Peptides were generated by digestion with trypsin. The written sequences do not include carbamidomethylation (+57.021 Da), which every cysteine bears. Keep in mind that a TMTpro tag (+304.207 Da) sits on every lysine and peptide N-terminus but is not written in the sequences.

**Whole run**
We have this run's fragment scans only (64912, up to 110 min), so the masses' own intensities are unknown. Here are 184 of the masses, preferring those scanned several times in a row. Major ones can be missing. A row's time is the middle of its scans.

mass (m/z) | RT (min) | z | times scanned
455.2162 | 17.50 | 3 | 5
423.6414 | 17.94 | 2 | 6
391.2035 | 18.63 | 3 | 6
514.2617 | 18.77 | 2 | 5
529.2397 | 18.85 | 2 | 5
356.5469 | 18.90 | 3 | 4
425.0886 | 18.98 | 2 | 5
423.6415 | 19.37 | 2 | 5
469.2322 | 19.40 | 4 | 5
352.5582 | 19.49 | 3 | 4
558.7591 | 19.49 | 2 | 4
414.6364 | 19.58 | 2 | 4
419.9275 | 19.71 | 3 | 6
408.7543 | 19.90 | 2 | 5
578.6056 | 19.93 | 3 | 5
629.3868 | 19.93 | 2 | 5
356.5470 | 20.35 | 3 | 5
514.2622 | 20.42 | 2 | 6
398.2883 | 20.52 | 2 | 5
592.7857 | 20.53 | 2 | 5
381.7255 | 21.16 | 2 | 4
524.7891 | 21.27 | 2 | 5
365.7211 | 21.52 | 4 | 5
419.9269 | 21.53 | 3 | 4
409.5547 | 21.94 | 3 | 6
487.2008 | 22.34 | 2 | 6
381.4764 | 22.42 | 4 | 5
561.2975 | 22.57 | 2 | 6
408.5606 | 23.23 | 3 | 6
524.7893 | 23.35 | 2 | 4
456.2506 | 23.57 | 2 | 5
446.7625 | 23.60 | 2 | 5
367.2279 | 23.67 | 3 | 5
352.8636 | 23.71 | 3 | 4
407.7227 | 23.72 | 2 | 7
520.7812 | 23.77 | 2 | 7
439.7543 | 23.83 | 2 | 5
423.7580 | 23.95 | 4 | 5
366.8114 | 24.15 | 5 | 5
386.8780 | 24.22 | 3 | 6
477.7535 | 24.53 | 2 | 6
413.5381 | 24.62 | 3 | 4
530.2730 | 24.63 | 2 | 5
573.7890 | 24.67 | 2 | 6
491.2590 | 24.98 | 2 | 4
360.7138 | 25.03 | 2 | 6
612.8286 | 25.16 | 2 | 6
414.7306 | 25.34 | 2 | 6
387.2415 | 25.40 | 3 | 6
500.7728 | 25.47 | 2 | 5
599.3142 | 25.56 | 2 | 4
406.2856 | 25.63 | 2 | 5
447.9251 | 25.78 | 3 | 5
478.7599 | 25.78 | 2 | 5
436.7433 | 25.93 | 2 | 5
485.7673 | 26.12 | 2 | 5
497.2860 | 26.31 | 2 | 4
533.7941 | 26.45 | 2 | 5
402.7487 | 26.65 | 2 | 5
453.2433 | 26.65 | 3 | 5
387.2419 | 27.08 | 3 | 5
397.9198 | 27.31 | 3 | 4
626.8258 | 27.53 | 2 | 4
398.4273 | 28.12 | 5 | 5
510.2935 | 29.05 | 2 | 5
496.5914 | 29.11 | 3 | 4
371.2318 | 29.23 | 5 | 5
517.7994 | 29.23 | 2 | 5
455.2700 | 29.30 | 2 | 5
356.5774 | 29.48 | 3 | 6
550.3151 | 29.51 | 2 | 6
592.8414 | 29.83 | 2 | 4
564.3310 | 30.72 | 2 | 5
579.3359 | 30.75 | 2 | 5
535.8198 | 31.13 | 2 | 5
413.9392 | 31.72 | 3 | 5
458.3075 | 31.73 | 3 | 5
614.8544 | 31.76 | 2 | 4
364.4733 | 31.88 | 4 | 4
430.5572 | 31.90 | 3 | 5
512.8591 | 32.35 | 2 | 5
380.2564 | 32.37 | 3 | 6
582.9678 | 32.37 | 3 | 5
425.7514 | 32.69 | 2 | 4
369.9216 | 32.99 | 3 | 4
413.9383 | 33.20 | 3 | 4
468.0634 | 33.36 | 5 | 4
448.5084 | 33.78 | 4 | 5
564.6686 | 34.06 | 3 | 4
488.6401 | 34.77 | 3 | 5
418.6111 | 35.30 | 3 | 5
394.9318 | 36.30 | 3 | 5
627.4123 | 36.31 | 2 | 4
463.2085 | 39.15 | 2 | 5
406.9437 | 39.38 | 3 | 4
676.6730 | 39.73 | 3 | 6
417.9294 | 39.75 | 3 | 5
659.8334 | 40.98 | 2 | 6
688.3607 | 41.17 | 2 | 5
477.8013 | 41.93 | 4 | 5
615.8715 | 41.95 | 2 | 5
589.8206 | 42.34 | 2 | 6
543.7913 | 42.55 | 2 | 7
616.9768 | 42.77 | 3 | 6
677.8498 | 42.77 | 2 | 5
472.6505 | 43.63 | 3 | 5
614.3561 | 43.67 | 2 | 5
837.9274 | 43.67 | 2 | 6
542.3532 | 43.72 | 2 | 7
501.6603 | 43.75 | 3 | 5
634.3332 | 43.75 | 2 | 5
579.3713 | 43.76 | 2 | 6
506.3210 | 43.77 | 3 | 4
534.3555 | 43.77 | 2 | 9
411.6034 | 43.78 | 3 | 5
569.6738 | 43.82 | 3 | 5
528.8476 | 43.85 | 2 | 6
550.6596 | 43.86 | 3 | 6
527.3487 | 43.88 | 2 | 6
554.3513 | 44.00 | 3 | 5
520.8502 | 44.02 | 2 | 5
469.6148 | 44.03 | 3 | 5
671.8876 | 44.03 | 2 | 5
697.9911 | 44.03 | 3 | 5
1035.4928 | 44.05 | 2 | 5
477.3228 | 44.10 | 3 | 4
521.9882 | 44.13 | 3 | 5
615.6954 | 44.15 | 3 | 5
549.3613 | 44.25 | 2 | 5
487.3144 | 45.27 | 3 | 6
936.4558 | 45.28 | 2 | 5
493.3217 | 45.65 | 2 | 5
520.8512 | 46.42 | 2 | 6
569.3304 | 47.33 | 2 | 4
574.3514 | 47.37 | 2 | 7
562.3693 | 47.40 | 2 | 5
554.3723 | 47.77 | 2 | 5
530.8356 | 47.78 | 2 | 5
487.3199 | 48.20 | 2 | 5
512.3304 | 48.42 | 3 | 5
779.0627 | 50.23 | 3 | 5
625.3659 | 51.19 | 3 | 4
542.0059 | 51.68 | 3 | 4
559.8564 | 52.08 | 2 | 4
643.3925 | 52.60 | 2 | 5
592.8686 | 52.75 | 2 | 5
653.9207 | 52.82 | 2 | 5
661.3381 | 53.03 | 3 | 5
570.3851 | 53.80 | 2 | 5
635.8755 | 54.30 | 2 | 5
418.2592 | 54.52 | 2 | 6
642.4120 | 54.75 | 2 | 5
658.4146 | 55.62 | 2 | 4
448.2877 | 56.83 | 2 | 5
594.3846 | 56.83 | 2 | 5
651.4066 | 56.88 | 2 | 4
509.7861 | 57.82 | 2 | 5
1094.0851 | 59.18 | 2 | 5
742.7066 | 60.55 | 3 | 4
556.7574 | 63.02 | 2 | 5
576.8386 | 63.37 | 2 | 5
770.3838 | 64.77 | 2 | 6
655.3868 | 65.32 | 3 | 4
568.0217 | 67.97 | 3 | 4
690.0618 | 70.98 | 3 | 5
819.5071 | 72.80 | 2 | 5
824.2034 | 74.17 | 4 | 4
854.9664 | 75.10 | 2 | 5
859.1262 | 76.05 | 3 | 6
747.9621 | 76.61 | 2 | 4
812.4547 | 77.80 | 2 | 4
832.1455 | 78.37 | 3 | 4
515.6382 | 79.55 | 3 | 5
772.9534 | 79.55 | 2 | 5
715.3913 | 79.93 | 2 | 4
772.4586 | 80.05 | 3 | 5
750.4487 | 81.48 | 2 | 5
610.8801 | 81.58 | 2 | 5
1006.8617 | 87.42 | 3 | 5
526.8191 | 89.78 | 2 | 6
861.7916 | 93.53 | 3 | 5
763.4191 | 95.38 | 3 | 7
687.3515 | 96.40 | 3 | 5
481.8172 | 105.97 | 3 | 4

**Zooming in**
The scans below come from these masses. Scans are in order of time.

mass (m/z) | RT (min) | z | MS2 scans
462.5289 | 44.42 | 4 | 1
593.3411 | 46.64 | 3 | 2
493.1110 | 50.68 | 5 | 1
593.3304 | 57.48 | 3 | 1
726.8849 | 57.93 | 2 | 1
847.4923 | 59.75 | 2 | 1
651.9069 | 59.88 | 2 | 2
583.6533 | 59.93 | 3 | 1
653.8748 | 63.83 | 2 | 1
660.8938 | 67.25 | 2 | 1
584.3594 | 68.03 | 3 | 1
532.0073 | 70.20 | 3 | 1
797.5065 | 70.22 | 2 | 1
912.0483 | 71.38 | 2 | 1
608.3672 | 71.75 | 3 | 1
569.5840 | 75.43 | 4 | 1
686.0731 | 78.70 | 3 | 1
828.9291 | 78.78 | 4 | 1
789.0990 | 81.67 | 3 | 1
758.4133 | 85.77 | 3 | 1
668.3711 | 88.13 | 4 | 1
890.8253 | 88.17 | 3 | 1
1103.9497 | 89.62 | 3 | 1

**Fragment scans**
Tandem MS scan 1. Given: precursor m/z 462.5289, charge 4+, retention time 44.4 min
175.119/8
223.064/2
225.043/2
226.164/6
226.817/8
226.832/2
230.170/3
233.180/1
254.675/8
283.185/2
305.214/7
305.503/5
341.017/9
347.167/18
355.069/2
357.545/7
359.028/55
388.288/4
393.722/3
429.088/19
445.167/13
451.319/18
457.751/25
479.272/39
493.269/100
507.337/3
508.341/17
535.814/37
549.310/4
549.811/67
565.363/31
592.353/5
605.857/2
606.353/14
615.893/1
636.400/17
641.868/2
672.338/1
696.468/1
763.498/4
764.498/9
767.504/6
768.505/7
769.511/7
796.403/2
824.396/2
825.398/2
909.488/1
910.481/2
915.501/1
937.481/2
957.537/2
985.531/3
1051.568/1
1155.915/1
First choice: RMGHAGAIIAGGK [99%]
Fragment annotation: y1^2+ 226.164 | y2^2+ 254.675 | y3^2+ 283.185 | intact tag 305.214 | b6^3+ 305.503 | b4^2+ 393.722 | y1 451.319 | b6^2+ 457.751 | b7^2+ 493.269 | y2 508.341 | b8^2+ 549.811 | y3 565.363 | b2 592.353 | b9^2+ 606.353 | y4 636.400 | b10^2+ 641.868 | a7 957.537 | b7 985.531

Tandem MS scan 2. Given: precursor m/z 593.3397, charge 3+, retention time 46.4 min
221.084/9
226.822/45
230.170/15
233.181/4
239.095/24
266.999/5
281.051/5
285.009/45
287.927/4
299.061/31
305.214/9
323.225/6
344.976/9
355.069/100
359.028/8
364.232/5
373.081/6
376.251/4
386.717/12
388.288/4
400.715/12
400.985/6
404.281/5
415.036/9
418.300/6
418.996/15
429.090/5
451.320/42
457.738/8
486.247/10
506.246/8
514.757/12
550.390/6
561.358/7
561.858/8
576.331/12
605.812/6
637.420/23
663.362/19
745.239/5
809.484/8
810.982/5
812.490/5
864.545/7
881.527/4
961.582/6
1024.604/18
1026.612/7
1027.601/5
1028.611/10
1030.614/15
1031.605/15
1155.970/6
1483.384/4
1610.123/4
First choice: VGDSHNGGISVK [99%]
Fragment annotation: intact tag 305.214 | b5^2+ 400.715 | b1 404.281 | y1 451.320 | b6^2+ 457.738 | b7^2+ 486.247 | b8-NH3^2+ 506.246 | b8^2+ 514.757 | y2 550.390 | b3 576.331 | b10-H2O^2+ 605.812 | y3 637.420 | b4 663.362 | y6 864.545

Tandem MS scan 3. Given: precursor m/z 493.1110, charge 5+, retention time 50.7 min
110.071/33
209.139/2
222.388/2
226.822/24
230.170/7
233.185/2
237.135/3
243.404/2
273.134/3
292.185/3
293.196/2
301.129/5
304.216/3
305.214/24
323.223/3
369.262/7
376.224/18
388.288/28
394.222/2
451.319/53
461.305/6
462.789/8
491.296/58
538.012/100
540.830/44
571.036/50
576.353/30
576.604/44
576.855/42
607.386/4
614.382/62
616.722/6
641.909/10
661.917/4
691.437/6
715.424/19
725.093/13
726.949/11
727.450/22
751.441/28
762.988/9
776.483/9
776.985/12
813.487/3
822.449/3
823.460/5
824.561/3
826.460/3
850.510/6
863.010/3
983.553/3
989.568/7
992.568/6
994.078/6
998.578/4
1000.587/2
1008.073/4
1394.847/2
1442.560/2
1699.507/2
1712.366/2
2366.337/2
First choice: KEDVVKVHYK [99%]
Fragment annotation: immonium H 110.071 | int. VH-CO 209.139 | int. VH 237.135 | int. HY-CO 273.134 | int. HY 301.129 | intact tag 305.214 | b1^2+ 369.262 | y3^2+ 376.224 | y1 451.319 | b3^2+ 491.296 | b6^3+ 538.012 | b4^2+ 540.830 | b7^3+ 571.036 | y2 614.382 | b8^3+ 616.722 | y5^2+ 641.909 | y6^2+ 691.437 | y3 751.441 | y4 850.510 | y9^2+ 863.010

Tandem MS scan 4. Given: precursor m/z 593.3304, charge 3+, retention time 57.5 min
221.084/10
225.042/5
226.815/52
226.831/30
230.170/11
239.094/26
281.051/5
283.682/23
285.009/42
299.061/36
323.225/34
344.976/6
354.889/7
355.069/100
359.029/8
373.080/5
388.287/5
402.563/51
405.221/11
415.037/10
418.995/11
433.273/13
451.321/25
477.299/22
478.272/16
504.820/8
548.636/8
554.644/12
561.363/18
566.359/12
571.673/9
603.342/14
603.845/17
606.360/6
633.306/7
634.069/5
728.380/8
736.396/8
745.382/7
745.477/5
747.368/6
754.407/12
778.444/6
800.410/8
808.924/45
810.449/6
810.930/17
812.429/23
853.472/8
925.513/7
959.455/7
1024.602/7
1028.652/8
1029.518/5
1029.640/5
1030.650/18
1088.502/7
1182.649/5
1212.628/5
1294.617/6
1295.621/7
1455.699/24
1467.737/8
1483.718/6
First choice: no peptide assigned

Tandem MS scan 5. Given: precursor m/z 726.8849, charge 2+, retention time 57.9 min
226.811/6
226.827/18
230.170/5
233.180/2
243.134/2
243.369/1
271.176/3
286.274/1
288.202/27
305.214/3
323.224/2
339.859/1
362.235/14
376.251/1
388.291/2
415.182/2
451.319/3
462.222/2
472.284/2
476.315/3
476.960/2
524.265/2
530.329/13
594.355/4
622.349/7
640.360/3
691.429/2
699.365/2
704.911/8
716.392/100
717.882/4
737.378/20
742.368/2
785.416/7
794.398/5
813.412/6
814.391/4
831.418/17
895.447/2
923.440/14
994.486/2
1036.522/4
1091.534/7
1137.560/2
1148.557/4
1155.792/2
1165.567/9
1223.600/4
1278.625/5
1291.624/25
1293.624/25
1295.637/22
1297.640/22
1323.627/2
First choice: GPYN[Deamidated]GELELR [99%]
Fragment annotation: int. EL 243.134 | y2-NH3 271.176 | y2 288.202 | intact tag 305.214 | b1 362.235 | int. N[Deamidated]GEL 415.182 | y4 530.329 | a3 594.355 | b3 622.349 | y6-NH3 699.365 | y6 716.392 | parent-H2O^2+ 717.882 | b4 737.378 | b5 794.398 | y7-H2O 813.412 | y7-NH3 814.391 | y7 831.418 | a6 895.447 | b6 923.440 | y8 994.486 | b7 1036.522 | y9 1091.534 | b8 1165.567

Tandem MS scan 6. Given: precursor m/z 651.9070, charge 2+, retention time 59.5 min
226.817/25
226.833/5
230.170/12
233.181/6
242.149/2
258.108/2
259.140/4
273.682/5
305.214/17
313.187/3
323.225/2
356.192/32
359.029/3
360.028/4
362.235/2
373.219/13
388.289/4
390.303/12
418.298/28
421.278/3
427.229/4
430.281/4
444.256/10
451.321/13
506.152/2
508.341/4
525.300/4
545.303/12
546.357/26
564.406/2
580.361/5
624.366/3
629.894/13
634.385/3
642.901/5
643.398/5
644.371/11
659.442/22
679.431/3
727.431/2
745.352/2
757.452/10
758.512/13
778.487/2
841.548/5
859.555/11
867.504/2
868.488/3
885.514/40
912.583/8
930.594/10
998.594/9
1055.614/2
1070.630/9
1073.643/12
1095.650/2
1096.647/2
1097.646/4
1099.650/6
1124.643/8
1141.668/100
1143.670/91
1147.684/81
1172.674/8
First choice: IQIVTAPTR [99%]
Fragment annotation: y2-NH3 259.140 | intact tag 305.214 | y3-NH3 356.192 | y3 373.219 | a1 390.303 | b1 418.298 | y4-NH3 427.229 | y4 444.256 | y5 545.303 | b2 546.357 | parent-H2O^2+ 642.901 | parent-NH3^2+ 643.398 | y6 644.371 | b3 659.442 | y7 757.452 | b4 758.512 | b5-H2O 841.548 | b5 859.555 | y8-H2O 867.504 | y8-NH3 868.488 | y8 885.514 | b6-H2O 912.583 | b6 930.594

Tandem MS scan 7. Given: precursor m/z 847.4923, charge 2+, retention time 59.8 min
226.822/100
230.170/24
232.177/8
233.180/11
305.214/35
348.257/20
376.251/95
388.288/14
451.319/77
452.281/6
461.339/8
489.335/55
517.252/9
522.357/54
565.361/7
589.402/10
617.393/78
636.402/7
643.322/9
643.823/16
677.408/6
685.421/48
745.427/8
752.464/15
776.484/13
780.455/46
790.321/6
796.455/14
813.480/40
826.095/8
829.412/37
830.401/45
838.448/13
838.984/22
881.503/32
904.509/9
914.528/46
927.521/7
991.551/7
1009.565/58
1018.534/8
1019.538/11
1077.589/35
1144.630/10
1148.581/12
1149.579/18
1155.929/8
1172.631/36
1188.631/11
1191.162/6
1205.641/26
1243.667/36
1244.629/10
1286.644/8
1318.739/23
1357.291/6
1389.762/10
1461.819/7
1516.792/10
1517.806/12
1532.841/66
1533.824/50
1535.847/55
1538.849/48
First choice: ALQYTQYAK [99%]
Fragment annotation: intact tag 305.214 | a1 348.257 | b1 376.251 | y1 451.319 | a2 461.339 | b2 489.335 | y2 522.357 | a3 589.402 | b3 617.393 | y3 685.421 | a4 752.464 | b4 780.455 | y4-NH3 796.455 | y4 813.480 | parent-NH3^2+ 838.984 | b5 881.503 | y5 914.528 | b6-H2O 991.551 | b6 1009.565 | y6 1077.589 | a7 1144.630 | b7 1172.631 | y7-NH3 1188.631 | y7 1205.641 | b8 1243.667 | y8 1318.739

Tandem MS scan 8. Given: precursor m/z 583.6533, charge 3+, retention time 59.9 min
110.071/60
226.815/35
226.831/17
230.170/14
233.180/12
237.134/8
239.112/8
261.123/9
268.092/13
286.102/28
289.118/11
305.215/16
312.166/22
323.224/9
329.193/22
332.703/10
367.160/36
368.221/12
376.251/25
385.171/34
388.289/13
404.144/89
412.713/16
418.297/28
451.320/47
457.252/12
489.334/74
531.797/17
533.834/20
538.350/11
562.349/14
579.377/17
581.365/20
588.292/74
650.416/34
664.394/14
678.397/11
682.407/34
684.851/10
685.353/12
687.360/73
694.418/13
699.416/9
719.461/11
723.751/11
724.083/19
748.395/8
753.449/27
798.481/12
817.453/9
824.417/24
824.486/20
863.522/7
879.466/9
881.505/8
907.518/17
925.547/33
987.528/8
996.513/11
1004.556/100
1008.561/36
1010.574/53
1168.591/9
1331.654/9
First choice: LYTAATHVMQPGR [99%]
Fragment annotation: immonium H 110.071 | intact tag 305.215 | y3-NH3 312.166 | y3 329.193 | y7^2+ 412.713 | b1 418.297 | y4 457.252 | b7^2+ 531.797 | b2 581.365 | y5 588.292 | b3-H2O 664.394 | b3 682.407 | y6 687.360 | b4 753.449 | y7 824.417 | b5 824.486 | b6-H2O 907.518 | b6 925.547 | y9 996.513 | y11 1168.591 | y12 1331.654

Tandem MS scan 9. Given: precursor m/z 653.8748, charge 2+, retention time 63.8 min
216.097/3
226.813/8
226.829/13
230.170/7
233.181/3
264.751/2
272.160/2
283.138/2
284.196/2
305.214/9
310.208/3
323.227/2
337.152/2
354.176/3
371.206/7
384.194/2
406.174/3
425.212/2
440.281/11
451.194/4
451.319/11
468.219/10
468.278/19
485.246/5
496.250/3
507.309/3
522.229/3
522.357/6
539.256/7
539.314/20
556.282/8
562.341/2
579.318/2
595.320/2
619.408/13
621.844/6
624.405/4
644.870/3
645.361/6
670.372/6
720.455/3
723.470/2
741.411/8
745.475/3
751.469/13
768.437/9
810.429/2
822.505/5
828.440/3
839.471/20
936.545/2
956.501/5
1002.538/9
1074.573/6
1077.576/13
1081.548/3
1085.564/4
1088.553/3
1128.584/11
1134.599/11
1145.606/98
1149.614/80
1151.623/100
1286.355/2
First choice: YAIVAND[Dehydrated]VR [85%]
Fragment annotation: int. AIV 284.196 | intact tag 305.214 | y3-NH3 354.176 | y3 371.206 | a1 440.281 | y4-NH3 468.219 | b1 468.278 | y4 485.246 | y5-NH3 539.256 | b2 539.314 | y5 556.282 | a3 624.405 | parent-H2O^2+ 644.870 | parent-NH3^2+ 645.361 | a4 723.470 | b4 751.469 | y7 768.437 | b5 822.505 | y8 839.471 | b6 936.545

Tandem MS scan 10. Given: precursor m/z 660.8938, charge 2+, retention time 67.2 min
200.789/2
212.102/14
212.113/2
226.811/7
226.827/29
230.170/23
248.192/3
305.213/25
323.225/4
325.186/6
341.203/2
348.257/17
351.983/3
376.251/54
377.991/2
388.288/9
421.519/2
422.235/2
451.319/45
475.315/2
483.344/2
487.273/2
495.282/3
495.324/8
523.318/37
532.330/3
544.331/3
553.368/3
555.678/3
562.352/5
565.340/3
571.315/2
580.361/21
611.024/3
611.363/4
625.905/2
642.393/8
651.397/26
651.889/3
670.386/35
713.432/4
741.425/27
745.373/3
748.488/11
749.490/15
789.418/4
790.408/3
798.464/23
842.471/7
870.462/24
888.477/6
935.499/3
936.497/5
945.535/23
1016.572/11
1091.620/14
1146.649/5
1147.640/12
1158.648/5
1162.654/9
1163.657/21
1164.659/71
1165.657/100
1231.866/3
First choice: no confident match

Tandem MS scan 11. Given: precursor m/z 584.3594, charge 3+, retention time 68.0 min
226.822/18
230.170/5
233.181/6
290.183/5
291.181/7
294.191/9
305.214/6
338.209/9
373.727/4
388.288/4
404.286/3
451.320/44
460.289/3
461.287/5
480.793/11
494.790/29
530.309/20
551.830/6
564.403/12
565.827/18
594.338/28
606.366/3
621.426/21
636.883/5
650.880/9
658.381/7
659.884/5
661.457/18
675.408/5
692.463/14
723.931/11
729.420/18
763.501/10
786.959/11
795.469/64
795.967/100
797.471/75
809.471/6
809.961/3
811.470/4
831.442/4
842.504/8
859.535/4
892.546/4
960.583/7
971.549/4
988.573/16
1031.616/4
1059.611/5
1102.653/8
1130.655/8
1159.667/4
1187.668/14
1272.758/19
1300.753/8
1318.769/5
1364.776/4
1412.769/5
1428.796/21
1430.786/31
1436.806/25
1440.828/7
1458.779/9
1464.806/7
First choice: VRDALEAAGLK [99%]
Fragment annotation: intact tag 305.214 | b3^2+ 338.209 | b4^2+ 373.727 | b1 404.286 | y1 451.320 | b6^2+ 494.790 | b7^2+ 530.309 | y2 564.403 | b8^2+ 565.827 | b9^2+ 594.338 | y3 621.426 | b10^2+ 650.880 | b3-NH3 658.381 | b3 675.408 | y4 692.463 | b4-NH3 729.420 | y5 763.501 | b5-NH3 842.504 | b5 859.535 | y6 892.546 | a6 960.583 | b6-NH3 971.549 | b6 988.573 | a7 1031.616 | b7 1059.611 | a8 1102.653 | b8 1130.655 | a9 1159.667 | b9 1187.668 | a10 1272.758 | b10 1300.753

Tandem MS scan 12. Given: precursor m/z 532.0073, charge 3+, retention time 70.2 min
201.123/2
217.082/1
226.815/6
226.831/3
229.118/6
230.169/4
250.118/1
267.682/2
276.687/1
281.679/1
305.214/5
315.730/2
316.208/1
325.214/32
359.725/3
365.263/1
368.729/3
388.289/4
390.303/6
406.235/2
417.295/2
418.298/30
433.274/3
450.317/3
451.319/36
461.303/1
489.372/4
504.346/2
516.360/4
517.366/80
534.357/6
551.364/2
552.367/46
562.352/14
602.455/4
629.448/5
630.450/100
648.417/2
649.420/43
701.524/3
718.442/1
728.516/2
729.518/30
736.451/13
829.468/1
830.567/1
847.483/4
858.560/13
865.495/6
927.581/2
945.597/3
First choice: LVIVESPTK [99%]
Fragment annotation: int. VE-CO 201.123 | int. ES 217.082 | int. VE 229.118 | y2-H2O^2+ 267.682 | y2^2+ 276.687 | intact tag 305.214 | y3-H2O^2+ 316.208 | y3^2+ 325.214 | y4-H2O^2+ 359.725 | y4^2+ 368.729 | a1 390.303 | b1 418.298 | y1 451.319 | a2 489.372 | b2 517.366 | y2-H2O 534.357 | y2 552.367 | a3 602.455 | b3 630.450 | y3 649.420 | a4 701.524 | y4-H2O 718.442 | b4 729.518 | y4 736.451 | a5 830.567 | y5-H2O 847.483 | b5 858.560 | y5 865.495 | b6-H2O 927.581 | b6 945.597

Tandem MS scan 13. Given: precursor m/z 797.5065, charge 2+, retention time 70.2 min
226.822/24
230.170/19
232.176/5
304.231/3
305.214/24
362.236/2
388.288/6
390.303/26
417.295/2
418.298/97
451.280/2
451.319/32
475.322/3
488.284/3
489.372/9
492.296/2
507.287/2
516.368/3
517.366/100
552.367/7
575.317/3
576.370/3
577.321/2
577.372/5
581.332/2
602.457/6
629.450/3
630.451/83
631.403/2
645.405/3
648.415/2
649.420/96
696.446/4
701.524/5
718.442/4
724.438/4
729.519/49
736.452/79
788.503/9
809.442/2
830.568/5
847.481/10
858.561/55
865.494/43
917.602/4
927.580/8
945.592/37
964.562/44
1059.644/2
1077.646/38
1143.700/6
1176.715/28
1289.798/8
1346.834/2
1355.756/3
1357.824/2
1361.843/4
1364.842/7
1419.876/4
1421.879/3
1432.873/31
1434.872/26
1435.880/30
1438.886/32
The same neutral mass as scan 12, in a different charge state and at about the same time. Recurring here: scan 12's b4, b5, b6, y1, y2, y3, y4 and y5.
First choice: LVIVESPTK [99%]
Fragment annotation: intact tag 305.214 | a1 390.303 | b1 418.298 | y1 451.319 | a2 489.372 | b2 517.366 | y2 552.367 | a3 602.457 | b3 630.451 | y3 649.420 | a4 701.524 | y4-H2O 718.442 | b4 729.519 | y4 736.452 | parent-H2O^2+ 788.503 | a5 830.568 | y5-H2O 847.481 | b5 858.561 | y5 865.494 | a6 917.602 | b6-H2O 927.580 | b6 945.592 | y6 964.562 | y7-H2O 1059.644 | y7 1077.646 | b8 1143.700 | y8 1176.715

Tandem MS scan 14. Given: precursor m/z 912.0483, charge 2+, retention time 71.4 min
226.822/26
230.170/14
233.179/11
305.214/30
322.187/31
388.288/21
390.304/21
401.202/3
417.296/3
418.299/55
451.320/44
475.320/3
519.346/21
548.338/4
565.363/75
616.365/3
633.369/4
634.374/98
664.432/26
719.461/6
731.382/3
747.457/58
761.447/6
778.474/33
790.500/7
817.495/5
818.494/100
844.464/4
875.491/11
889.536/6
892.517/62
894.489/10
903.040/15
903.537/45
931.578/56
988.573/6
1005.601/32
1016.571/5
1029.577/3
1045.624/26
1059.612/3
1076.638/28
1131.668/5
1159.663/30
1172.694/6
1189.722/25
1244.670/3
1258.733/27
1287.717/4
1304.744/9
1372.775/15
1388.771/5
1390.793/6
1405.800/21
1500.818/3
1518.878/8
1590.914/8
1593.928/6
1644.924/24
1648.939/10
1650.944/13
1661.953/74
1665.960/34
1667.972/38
First choice: LTDLAINNVNK [50%]; alternatively LTDLALNNVNK [50%]
These differ only by I and L, which have the same mass.
Fragment annotation, assuming the first: intact tag 305.214 | a1 390.304 | int. TDLA 401.202 | b1 418.299 | y1 451.320 | b2 519.346 | y2-NH3 548.338 | y2 565.363 | b3-H2O 616.365 | b3 634.374 | y3 664.432 | a4 719.461 | b4 747.457 | y4-NH3 761.447 | y4 778.474 | a5 790.500 | b5 818.494 | y5-NH3 875.491 | y5 892.517 | parent-H2O^2+ 903.040 | parent-NH3^2+ 903.537 | b6 931.578 | y6-NH3 988.573 | y6 1005.601 | b7 1045.624 | y7-NH3 1059.612 | y7 1076.638 | a8 1131.668 | b8 1159.663 | y8-NH3 1172.694 | y8 1189.722 | b9 1258.733 | y9-NH3 1287.717 | y9 1304.744 | b10 1372.775 | y10-NH3 1388.771 | y10 1405.800

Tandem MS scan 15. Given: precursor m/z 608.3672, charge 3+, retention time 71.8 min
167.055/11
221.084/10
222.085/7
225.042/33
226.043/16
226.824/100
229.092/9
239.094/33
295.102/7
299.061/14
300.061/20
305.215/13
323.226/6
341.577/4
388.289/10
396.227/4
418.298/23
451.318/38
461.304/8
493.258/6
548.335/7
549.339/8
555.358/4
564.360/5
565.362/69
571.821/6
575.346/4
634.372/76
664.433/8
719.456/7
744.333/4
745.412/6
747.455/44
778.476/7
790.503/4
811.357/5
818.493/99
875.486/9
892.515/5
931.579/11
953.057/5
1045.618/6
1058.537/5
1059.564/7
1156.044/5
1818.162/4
First choice: LTDLAINNVNK [50%]; alternatively LTDLALNNVNK [50%]
These differ only by I and L, which have the same mass.
Fragment annotation, assuming the first: int. NN 229.092 | intact tag 305.215 | b1 418.298 | y1 451.318 | y2-NH3 548.335 | y2 565.362 | b3 634.372 | y3 664.433 | b4 747.455 | y4 778.476 | a5 790.503 | b5 818.493 | y5-NH3 875.486 | y5 892.515 | b6 931.579 | b7 1045.618

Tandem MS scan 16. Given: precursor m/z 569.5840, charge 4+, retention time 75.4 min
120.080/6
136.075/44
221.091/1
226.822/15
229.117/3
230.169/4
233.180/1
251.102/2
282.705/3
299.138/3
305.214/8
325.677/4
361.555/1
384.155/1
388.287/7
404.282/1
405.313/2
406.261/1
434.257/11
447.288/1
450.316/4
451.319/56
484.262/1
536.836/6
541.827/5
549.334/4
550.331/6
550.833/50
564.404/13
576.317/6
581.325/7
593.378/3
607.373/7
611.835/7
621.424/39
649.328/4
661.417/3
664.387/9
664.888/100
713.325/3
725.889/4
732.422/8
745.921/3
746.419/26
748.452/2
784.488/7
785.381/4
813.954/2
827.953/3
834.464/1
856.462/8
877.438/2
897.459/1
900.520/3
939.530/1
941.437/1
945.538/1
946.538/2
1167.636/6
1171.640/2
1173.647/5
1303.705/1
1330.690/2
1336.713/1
First choice: EFSKLDYYGLK [99%]
Fragment annotation: immonium F 120.080 | immonium Y 136.075 | int. YG 221.091 | int. LD 229.117 | y2^2+ 282.705 | intact tag 305.214 | int. YYG 384.155 | a1 406.261 | b1 434.257 | y1 451.319 | b4-H2O^2+ 541.827 | b4^2+ 550.833 | y2 564.404 | b2 581.325 | b5^2+ 607.373 | y3 621.424 | int. KLD 661.417 | b6^2+ 664.888 | b7^2+ 746.419 | int. SKLD 748.452 | y4 784.488 | b8^2+ 827.953 | b9^2+ 856.462

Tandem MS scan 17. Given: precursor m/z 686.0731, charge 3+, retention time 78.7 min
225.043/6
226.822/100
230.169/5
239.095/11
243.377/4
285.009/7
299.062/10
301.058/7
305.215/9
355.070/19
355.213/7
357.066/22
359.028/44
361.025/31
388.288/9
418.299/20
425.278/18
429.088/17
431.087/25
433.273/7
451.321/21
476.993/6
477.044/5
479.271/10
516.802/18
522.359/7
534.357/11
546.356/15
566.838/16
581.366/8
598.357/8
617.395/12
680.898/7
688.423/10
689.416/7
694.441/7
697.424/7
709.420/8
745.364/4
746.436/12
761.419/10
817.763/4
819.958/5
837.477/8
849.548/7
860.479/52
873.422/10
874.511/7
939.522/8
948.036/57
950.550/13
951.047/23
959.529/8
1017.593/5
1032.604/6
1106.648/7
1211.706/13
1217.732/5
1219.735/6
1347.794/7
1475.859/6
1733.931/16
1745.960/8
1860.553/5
First choice: LYQQLAADLKER [90%]
Fragment annotation: intact tag 305.215 | b1 418.299 | y4^2+ 425.278 | b2 581.366 | b3 709.420 | y11^2+ 819.958 | b4 837.477 | y4 849.548 | y6-H2O 1017.593 | y7 1106.648 | y8 1219.735 | y9 1347.794 | y10 1475.859

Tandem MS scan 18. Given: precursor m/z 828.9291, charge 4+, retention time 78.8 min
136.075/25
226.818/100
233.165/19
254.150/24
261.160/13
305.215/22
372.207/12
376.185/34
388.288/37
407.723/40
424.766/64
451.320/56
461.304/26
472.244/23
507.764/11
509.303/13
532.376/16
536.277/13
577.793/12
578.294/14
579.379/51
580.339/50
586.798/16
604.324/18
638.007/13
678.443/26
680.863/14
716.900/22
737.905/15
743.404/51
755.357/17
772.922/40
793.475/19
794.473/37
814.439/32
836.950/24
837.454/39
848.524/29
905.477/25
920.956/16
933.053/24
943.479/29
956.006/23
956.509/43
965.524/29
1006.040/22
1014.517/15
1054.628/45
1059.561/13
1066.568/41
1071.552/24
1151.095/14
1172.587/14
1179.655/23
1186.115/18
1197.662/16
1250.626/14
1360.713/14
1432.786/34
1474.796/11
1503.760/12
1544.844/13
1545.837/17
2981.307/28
First choice: GFAYAEAGTMVTHQALYSFDGSKPR [99%]
Fragment annotation: immonium Y 136.075 | intact tag 305.215 | y5^2+ 424.766 | b2 509.303 | b3 580.339 | y9^2+ 680.863 | b4 743.404 | y11^2+ 772.922 | b5 814.439 | y12^2+ 836.950 | y12^2+ isotope 837.454 | y5 848.524 | y13^2+ 905.477 | b6 943.479 | y14^2+ 956.006 | y14^2+ isotope 956.509 | b7 1014.517 | b8 1071.552 | b9 1172.587 | y8-H2O 1179.655 | y8 1197.662 | y9 1360.713 | b12 1503.760 | y11 1544.844 | y11 isotope 1545.837

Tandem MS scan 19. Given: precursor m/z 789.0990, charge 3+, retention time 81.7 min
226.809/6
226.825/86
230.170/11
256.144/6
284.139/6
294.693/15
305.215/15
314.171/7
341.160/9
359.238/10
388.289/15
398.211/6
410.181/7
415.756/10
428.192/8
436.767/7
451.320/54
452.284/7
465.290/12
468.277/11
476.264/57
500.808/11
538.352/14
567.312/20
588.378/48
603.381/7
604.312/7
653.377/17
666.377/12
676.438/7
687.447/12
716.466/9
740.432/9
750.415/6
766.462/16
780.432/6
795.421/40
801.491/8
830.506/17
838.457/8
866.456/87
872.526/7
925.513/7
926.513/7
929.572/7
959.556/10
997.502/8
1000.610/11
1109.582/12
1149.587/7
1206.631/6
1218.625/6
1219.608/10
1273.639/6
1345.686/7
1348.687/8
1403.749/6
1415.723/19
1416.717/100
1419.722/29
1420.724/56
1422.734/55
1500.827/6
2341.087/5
First choice: FDVEAPWGSLSANVHK [99%]
Fragment annotation: y2^2+ 294.693 | intact tag 305.215 | int. PWG 341.160 | int. PWGS 428.192 | y5^2+ 436.767 | y1 451.320 | b1 452.284 | b2 567.312 | y2 588.378 | b3 666.377 | y3 687.447 | y11^2+ 750.415 | b4 795.421 | y4 801.491 | a5 838.457 | b5 866.456 | y5 872.526 | y6 959.556 | b7 1149.587

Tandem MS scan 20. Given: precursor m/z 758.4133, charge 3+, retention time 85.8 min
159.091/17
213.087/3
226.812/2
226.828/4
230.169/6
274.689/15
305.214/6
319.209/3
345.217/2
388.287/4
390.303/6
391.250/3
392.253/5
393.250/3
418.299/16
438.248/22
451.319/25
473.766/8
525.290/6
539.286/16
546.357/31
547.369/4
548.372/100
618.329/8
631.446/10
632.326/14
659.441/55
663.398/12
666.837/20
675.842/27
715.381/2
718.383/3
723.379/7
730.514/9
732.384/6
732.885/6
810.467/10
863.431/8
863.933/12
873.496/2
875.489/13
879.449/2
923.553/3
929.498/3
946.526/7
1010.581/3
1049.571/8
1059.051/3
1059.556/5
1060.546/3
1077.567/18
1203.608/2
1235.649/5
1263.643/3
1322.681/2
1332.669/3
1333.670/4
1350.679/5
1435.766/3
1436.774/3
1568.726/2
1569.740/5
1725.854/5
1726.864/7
First choice: RVEADAMWSLFDPK [99%]
Fragment annotation: immonium W 159.091 | int. DP 213.087 | y2^2+ 274.689 | intact tag 305.214 | b3^2+ 345.217 | b5^2+ 438.248 | y1 451.319 | b6^2+ 473.766 | b7^2+ 539.286 | y2 548.372 | b8^2+ 632.326 | y3 663.398 | b9-H2O^2+ 666.837 | b9^2+ 675.842 | b10-H2O^2+ 723.379 | b10^2+ 732.384 | b10^2+ isotope 732.885 | y4 810.467 | b12^2+ 863.431 | b12^2+ isotope 863.933 | b5 875.489 | y5 923.553 | b6-NH3 929.498 | b6 946.526 | y6 1010.581 | a7 1049.571 | b7-H2O 1059.556 | b7-NH3 1060.546 | b7 1077.567 | a8 1235.649 | b8 1263.643 | a9 1322.681 | b9-H2O 1332.669 | b9-H2O isotope 1333.670 | b9 1350.679 | b12 1725.854 | b12 isotope 1726.864

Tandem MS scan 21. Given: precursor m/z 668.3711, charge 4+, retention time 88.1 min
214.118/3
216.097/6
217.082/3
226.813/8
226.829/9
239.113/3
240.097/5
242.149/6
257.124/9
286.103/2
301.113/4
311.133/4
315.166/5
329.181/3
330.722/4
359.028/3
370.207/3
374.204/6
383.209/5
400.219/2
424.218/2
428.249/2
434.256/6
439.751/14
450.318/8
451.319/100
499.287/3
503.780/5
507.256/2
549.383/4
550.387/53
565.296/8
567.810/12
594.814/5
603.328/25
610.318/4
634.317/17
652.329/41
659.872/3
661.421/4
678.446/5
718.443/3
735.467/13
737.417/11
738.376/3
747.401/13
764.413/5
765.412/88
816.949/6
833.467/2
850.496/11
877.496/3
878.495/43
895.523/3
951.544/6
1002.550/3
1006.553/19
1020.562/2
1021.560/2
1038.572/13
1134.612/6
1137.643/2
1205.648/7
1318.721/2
First choice: EMSLLQQALTNVSTDGQVK [99%]
Fragment annotation: int. NV 214.118 | int. TN 216.097 | int. TD 217.082 | int. LQ 242.149 | int. QQ 257.124 | int. DGQ 301.113 | int. TNV 315.166 | int. LTN 329.181 | int. LQQ 370.207 | int. ALTN 400.219 | int. LTNV 428.249 | b1 434.256 | y1 451.319 | y2 550.387 | b2 565.296 | b3-H2O 634.317 | b3 652.329 | y3-NH3 661.421 | y3 678.446 | y4-NH3 718.443 | y4 735.467 | a4 737.417 | b4-H2O 747.401 | b4 765.412 | y5-NH3 833.467 | y5 850.496 | b5 878.495 | y6 951.544 | b6 1006.553 | y7-H2O 1020.562 | y7-H2O isotope 1021.560 | y7 1038.572 | b7 1134.612 | y8 1137.643 | b8 1205.648

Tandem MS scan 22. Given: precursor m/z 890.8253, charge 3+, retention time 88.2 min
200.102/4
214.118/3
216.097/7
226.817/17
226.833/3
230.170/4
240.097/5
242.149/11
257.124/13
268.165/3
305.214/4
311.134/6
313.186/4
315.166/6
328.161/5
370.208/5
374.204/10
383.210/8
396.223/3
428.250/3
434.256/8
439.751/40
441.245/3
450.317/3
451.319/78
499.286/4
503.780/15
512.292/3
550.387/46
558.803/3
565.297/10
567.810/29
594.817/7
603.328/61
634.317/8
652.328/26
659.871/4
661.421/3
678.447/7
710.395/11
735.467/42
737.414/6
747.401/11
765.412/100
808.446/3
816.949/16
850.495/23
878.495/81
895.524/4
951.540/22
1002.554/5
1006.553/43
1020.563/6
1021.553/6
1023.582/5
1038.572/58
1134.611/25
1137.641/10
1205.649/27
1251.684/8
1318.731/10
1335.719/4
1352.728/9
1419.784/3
Same neutral mass as scan 21, at another charge and at about the same time. Recurring here: scan 21's y1, y2, y3, y4, y5, y6, y7 and y8.
First choice: EMSLLQQALTNVSTDGQVK [99%]
Fragment annotation: int. QA 200.102 | int. NV 214.118 | int. TN 216.097 | int. LQ 242.149 | int. QQ 257.124 | intact tag 305.214 | int. QAL 313.186 | int. TNV 315.166 | int. QQA 328.161 | int. LQQ 370.208 | int. LTNV 428.250 | b1 434.256 | int. LQQA 441.245 | y1 451.319 | y2 550.387 | b2 565.297 | b3-H2O 634.317 | b3 652.328 | y3-NH3 661.421 | y3 678.447 | y4 735.467 | a4 737.414 | b4-H2O 747.401 | b4 765.412 | y5 850.495 | b5 878.495 | y6 951.540 | b6 1006.553 | y7-H2O 1020.563 | y7-NH3 1021.553 | y7 1038.572 | b7 1134.611 | y8 1137.641 | b8 1205.649 | y9 1251.684 | b9 1318.731 | y10 1352.728 | b10 1419.784

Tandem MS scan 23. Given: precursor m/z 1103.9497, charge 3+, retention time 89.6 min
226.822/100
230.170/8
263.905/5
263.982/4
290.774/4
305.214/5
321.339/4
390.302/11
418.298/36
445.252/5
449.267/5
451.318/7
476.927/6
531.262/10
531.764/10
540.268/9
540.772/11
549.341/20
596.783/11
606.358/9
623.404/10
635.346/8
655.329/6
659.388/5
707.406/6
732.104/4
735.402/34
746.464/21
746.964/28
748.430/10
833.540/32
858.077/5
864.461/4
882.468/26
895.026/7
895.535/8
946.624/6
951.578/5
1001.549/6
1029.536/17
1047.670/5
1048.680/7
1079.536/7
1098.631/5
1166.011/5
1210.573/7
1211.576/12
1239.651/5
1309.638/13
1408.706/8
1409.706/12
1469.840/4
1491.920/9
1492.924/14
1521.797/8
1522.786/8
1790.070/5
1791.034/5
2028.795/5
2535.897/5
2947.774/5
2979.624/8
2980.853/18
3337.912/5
First choice: GSWIDESMVVLPEAPPLHTLPLATK [99%]
Fragment annotation: intact tag 305.214 | int. PPLH 445.252 | b2 449.267 | y1 451.318 | y3 623.404 | b3 635.346 | int. PPLHTL 659.388 | y11^2+ 746.464 | y11^2+ isotope 746.964 | b4 748.430 | y5 833.540 | y14^2+ 895.026 | y14^2+ isotope 895.535 | y6 946.624 | y15^2+ 951.578 | y7 1047.670 | b7 1079.536 | b8 1210.573 | b9 1309.638 | b10 1408.706 | b10 isotope 1409.706 | y11 1491.920 | y11 isotope 1492.924 | b11 1521.797

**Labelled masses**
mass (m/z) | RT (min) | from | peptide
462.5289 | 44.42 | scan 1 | RMGHAGAIIAGGK
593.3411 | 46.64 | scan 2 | VGDSHNGGISVK
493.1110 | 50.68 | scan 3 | KEDVVKVHYK
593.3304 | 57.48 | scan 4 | unknown
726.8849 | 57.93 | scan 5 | GPYN[Deamidated]GELELR
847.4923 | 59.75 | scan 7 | ALQYTQYAK
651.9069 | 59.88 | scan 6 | IQIVTAPTR
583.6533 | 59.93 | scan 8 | LYTAATHVMQPGR
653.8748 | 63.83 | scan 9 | YAIVAND[Dehydrated]VR
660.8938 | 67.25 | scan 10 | unknown
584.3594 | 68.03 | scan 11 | VRDALEAAGLK
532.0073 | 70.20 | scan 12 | LVIVESPTK
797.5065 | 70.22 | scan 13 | LVIVESPTK
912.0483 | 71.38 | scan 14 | LTDLAINNVNK (I or L uncertain)
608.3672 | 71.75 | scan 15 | LTDLAINNVNK (I or L uncertain)
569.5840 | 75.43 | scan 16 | EFSKLDYYGLK
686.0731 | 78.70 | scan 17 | LYQQLAADLKER
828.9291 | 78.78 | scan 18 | GFAYAEAGTMVTHQALYSFDGSKPR
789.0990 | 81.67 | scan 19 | FDVEAPWGSLSANVHK
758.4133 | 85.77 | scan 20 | RVEADAMWSLFDPK
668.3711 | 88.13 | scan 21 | EMSLLQQALTNVSTDGQVK
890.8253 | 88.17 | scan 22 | EMSLLQQALTNVSTDGQVK
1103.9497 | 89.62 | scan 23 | GSWIDESMVVLPEAPPLHTLPLATK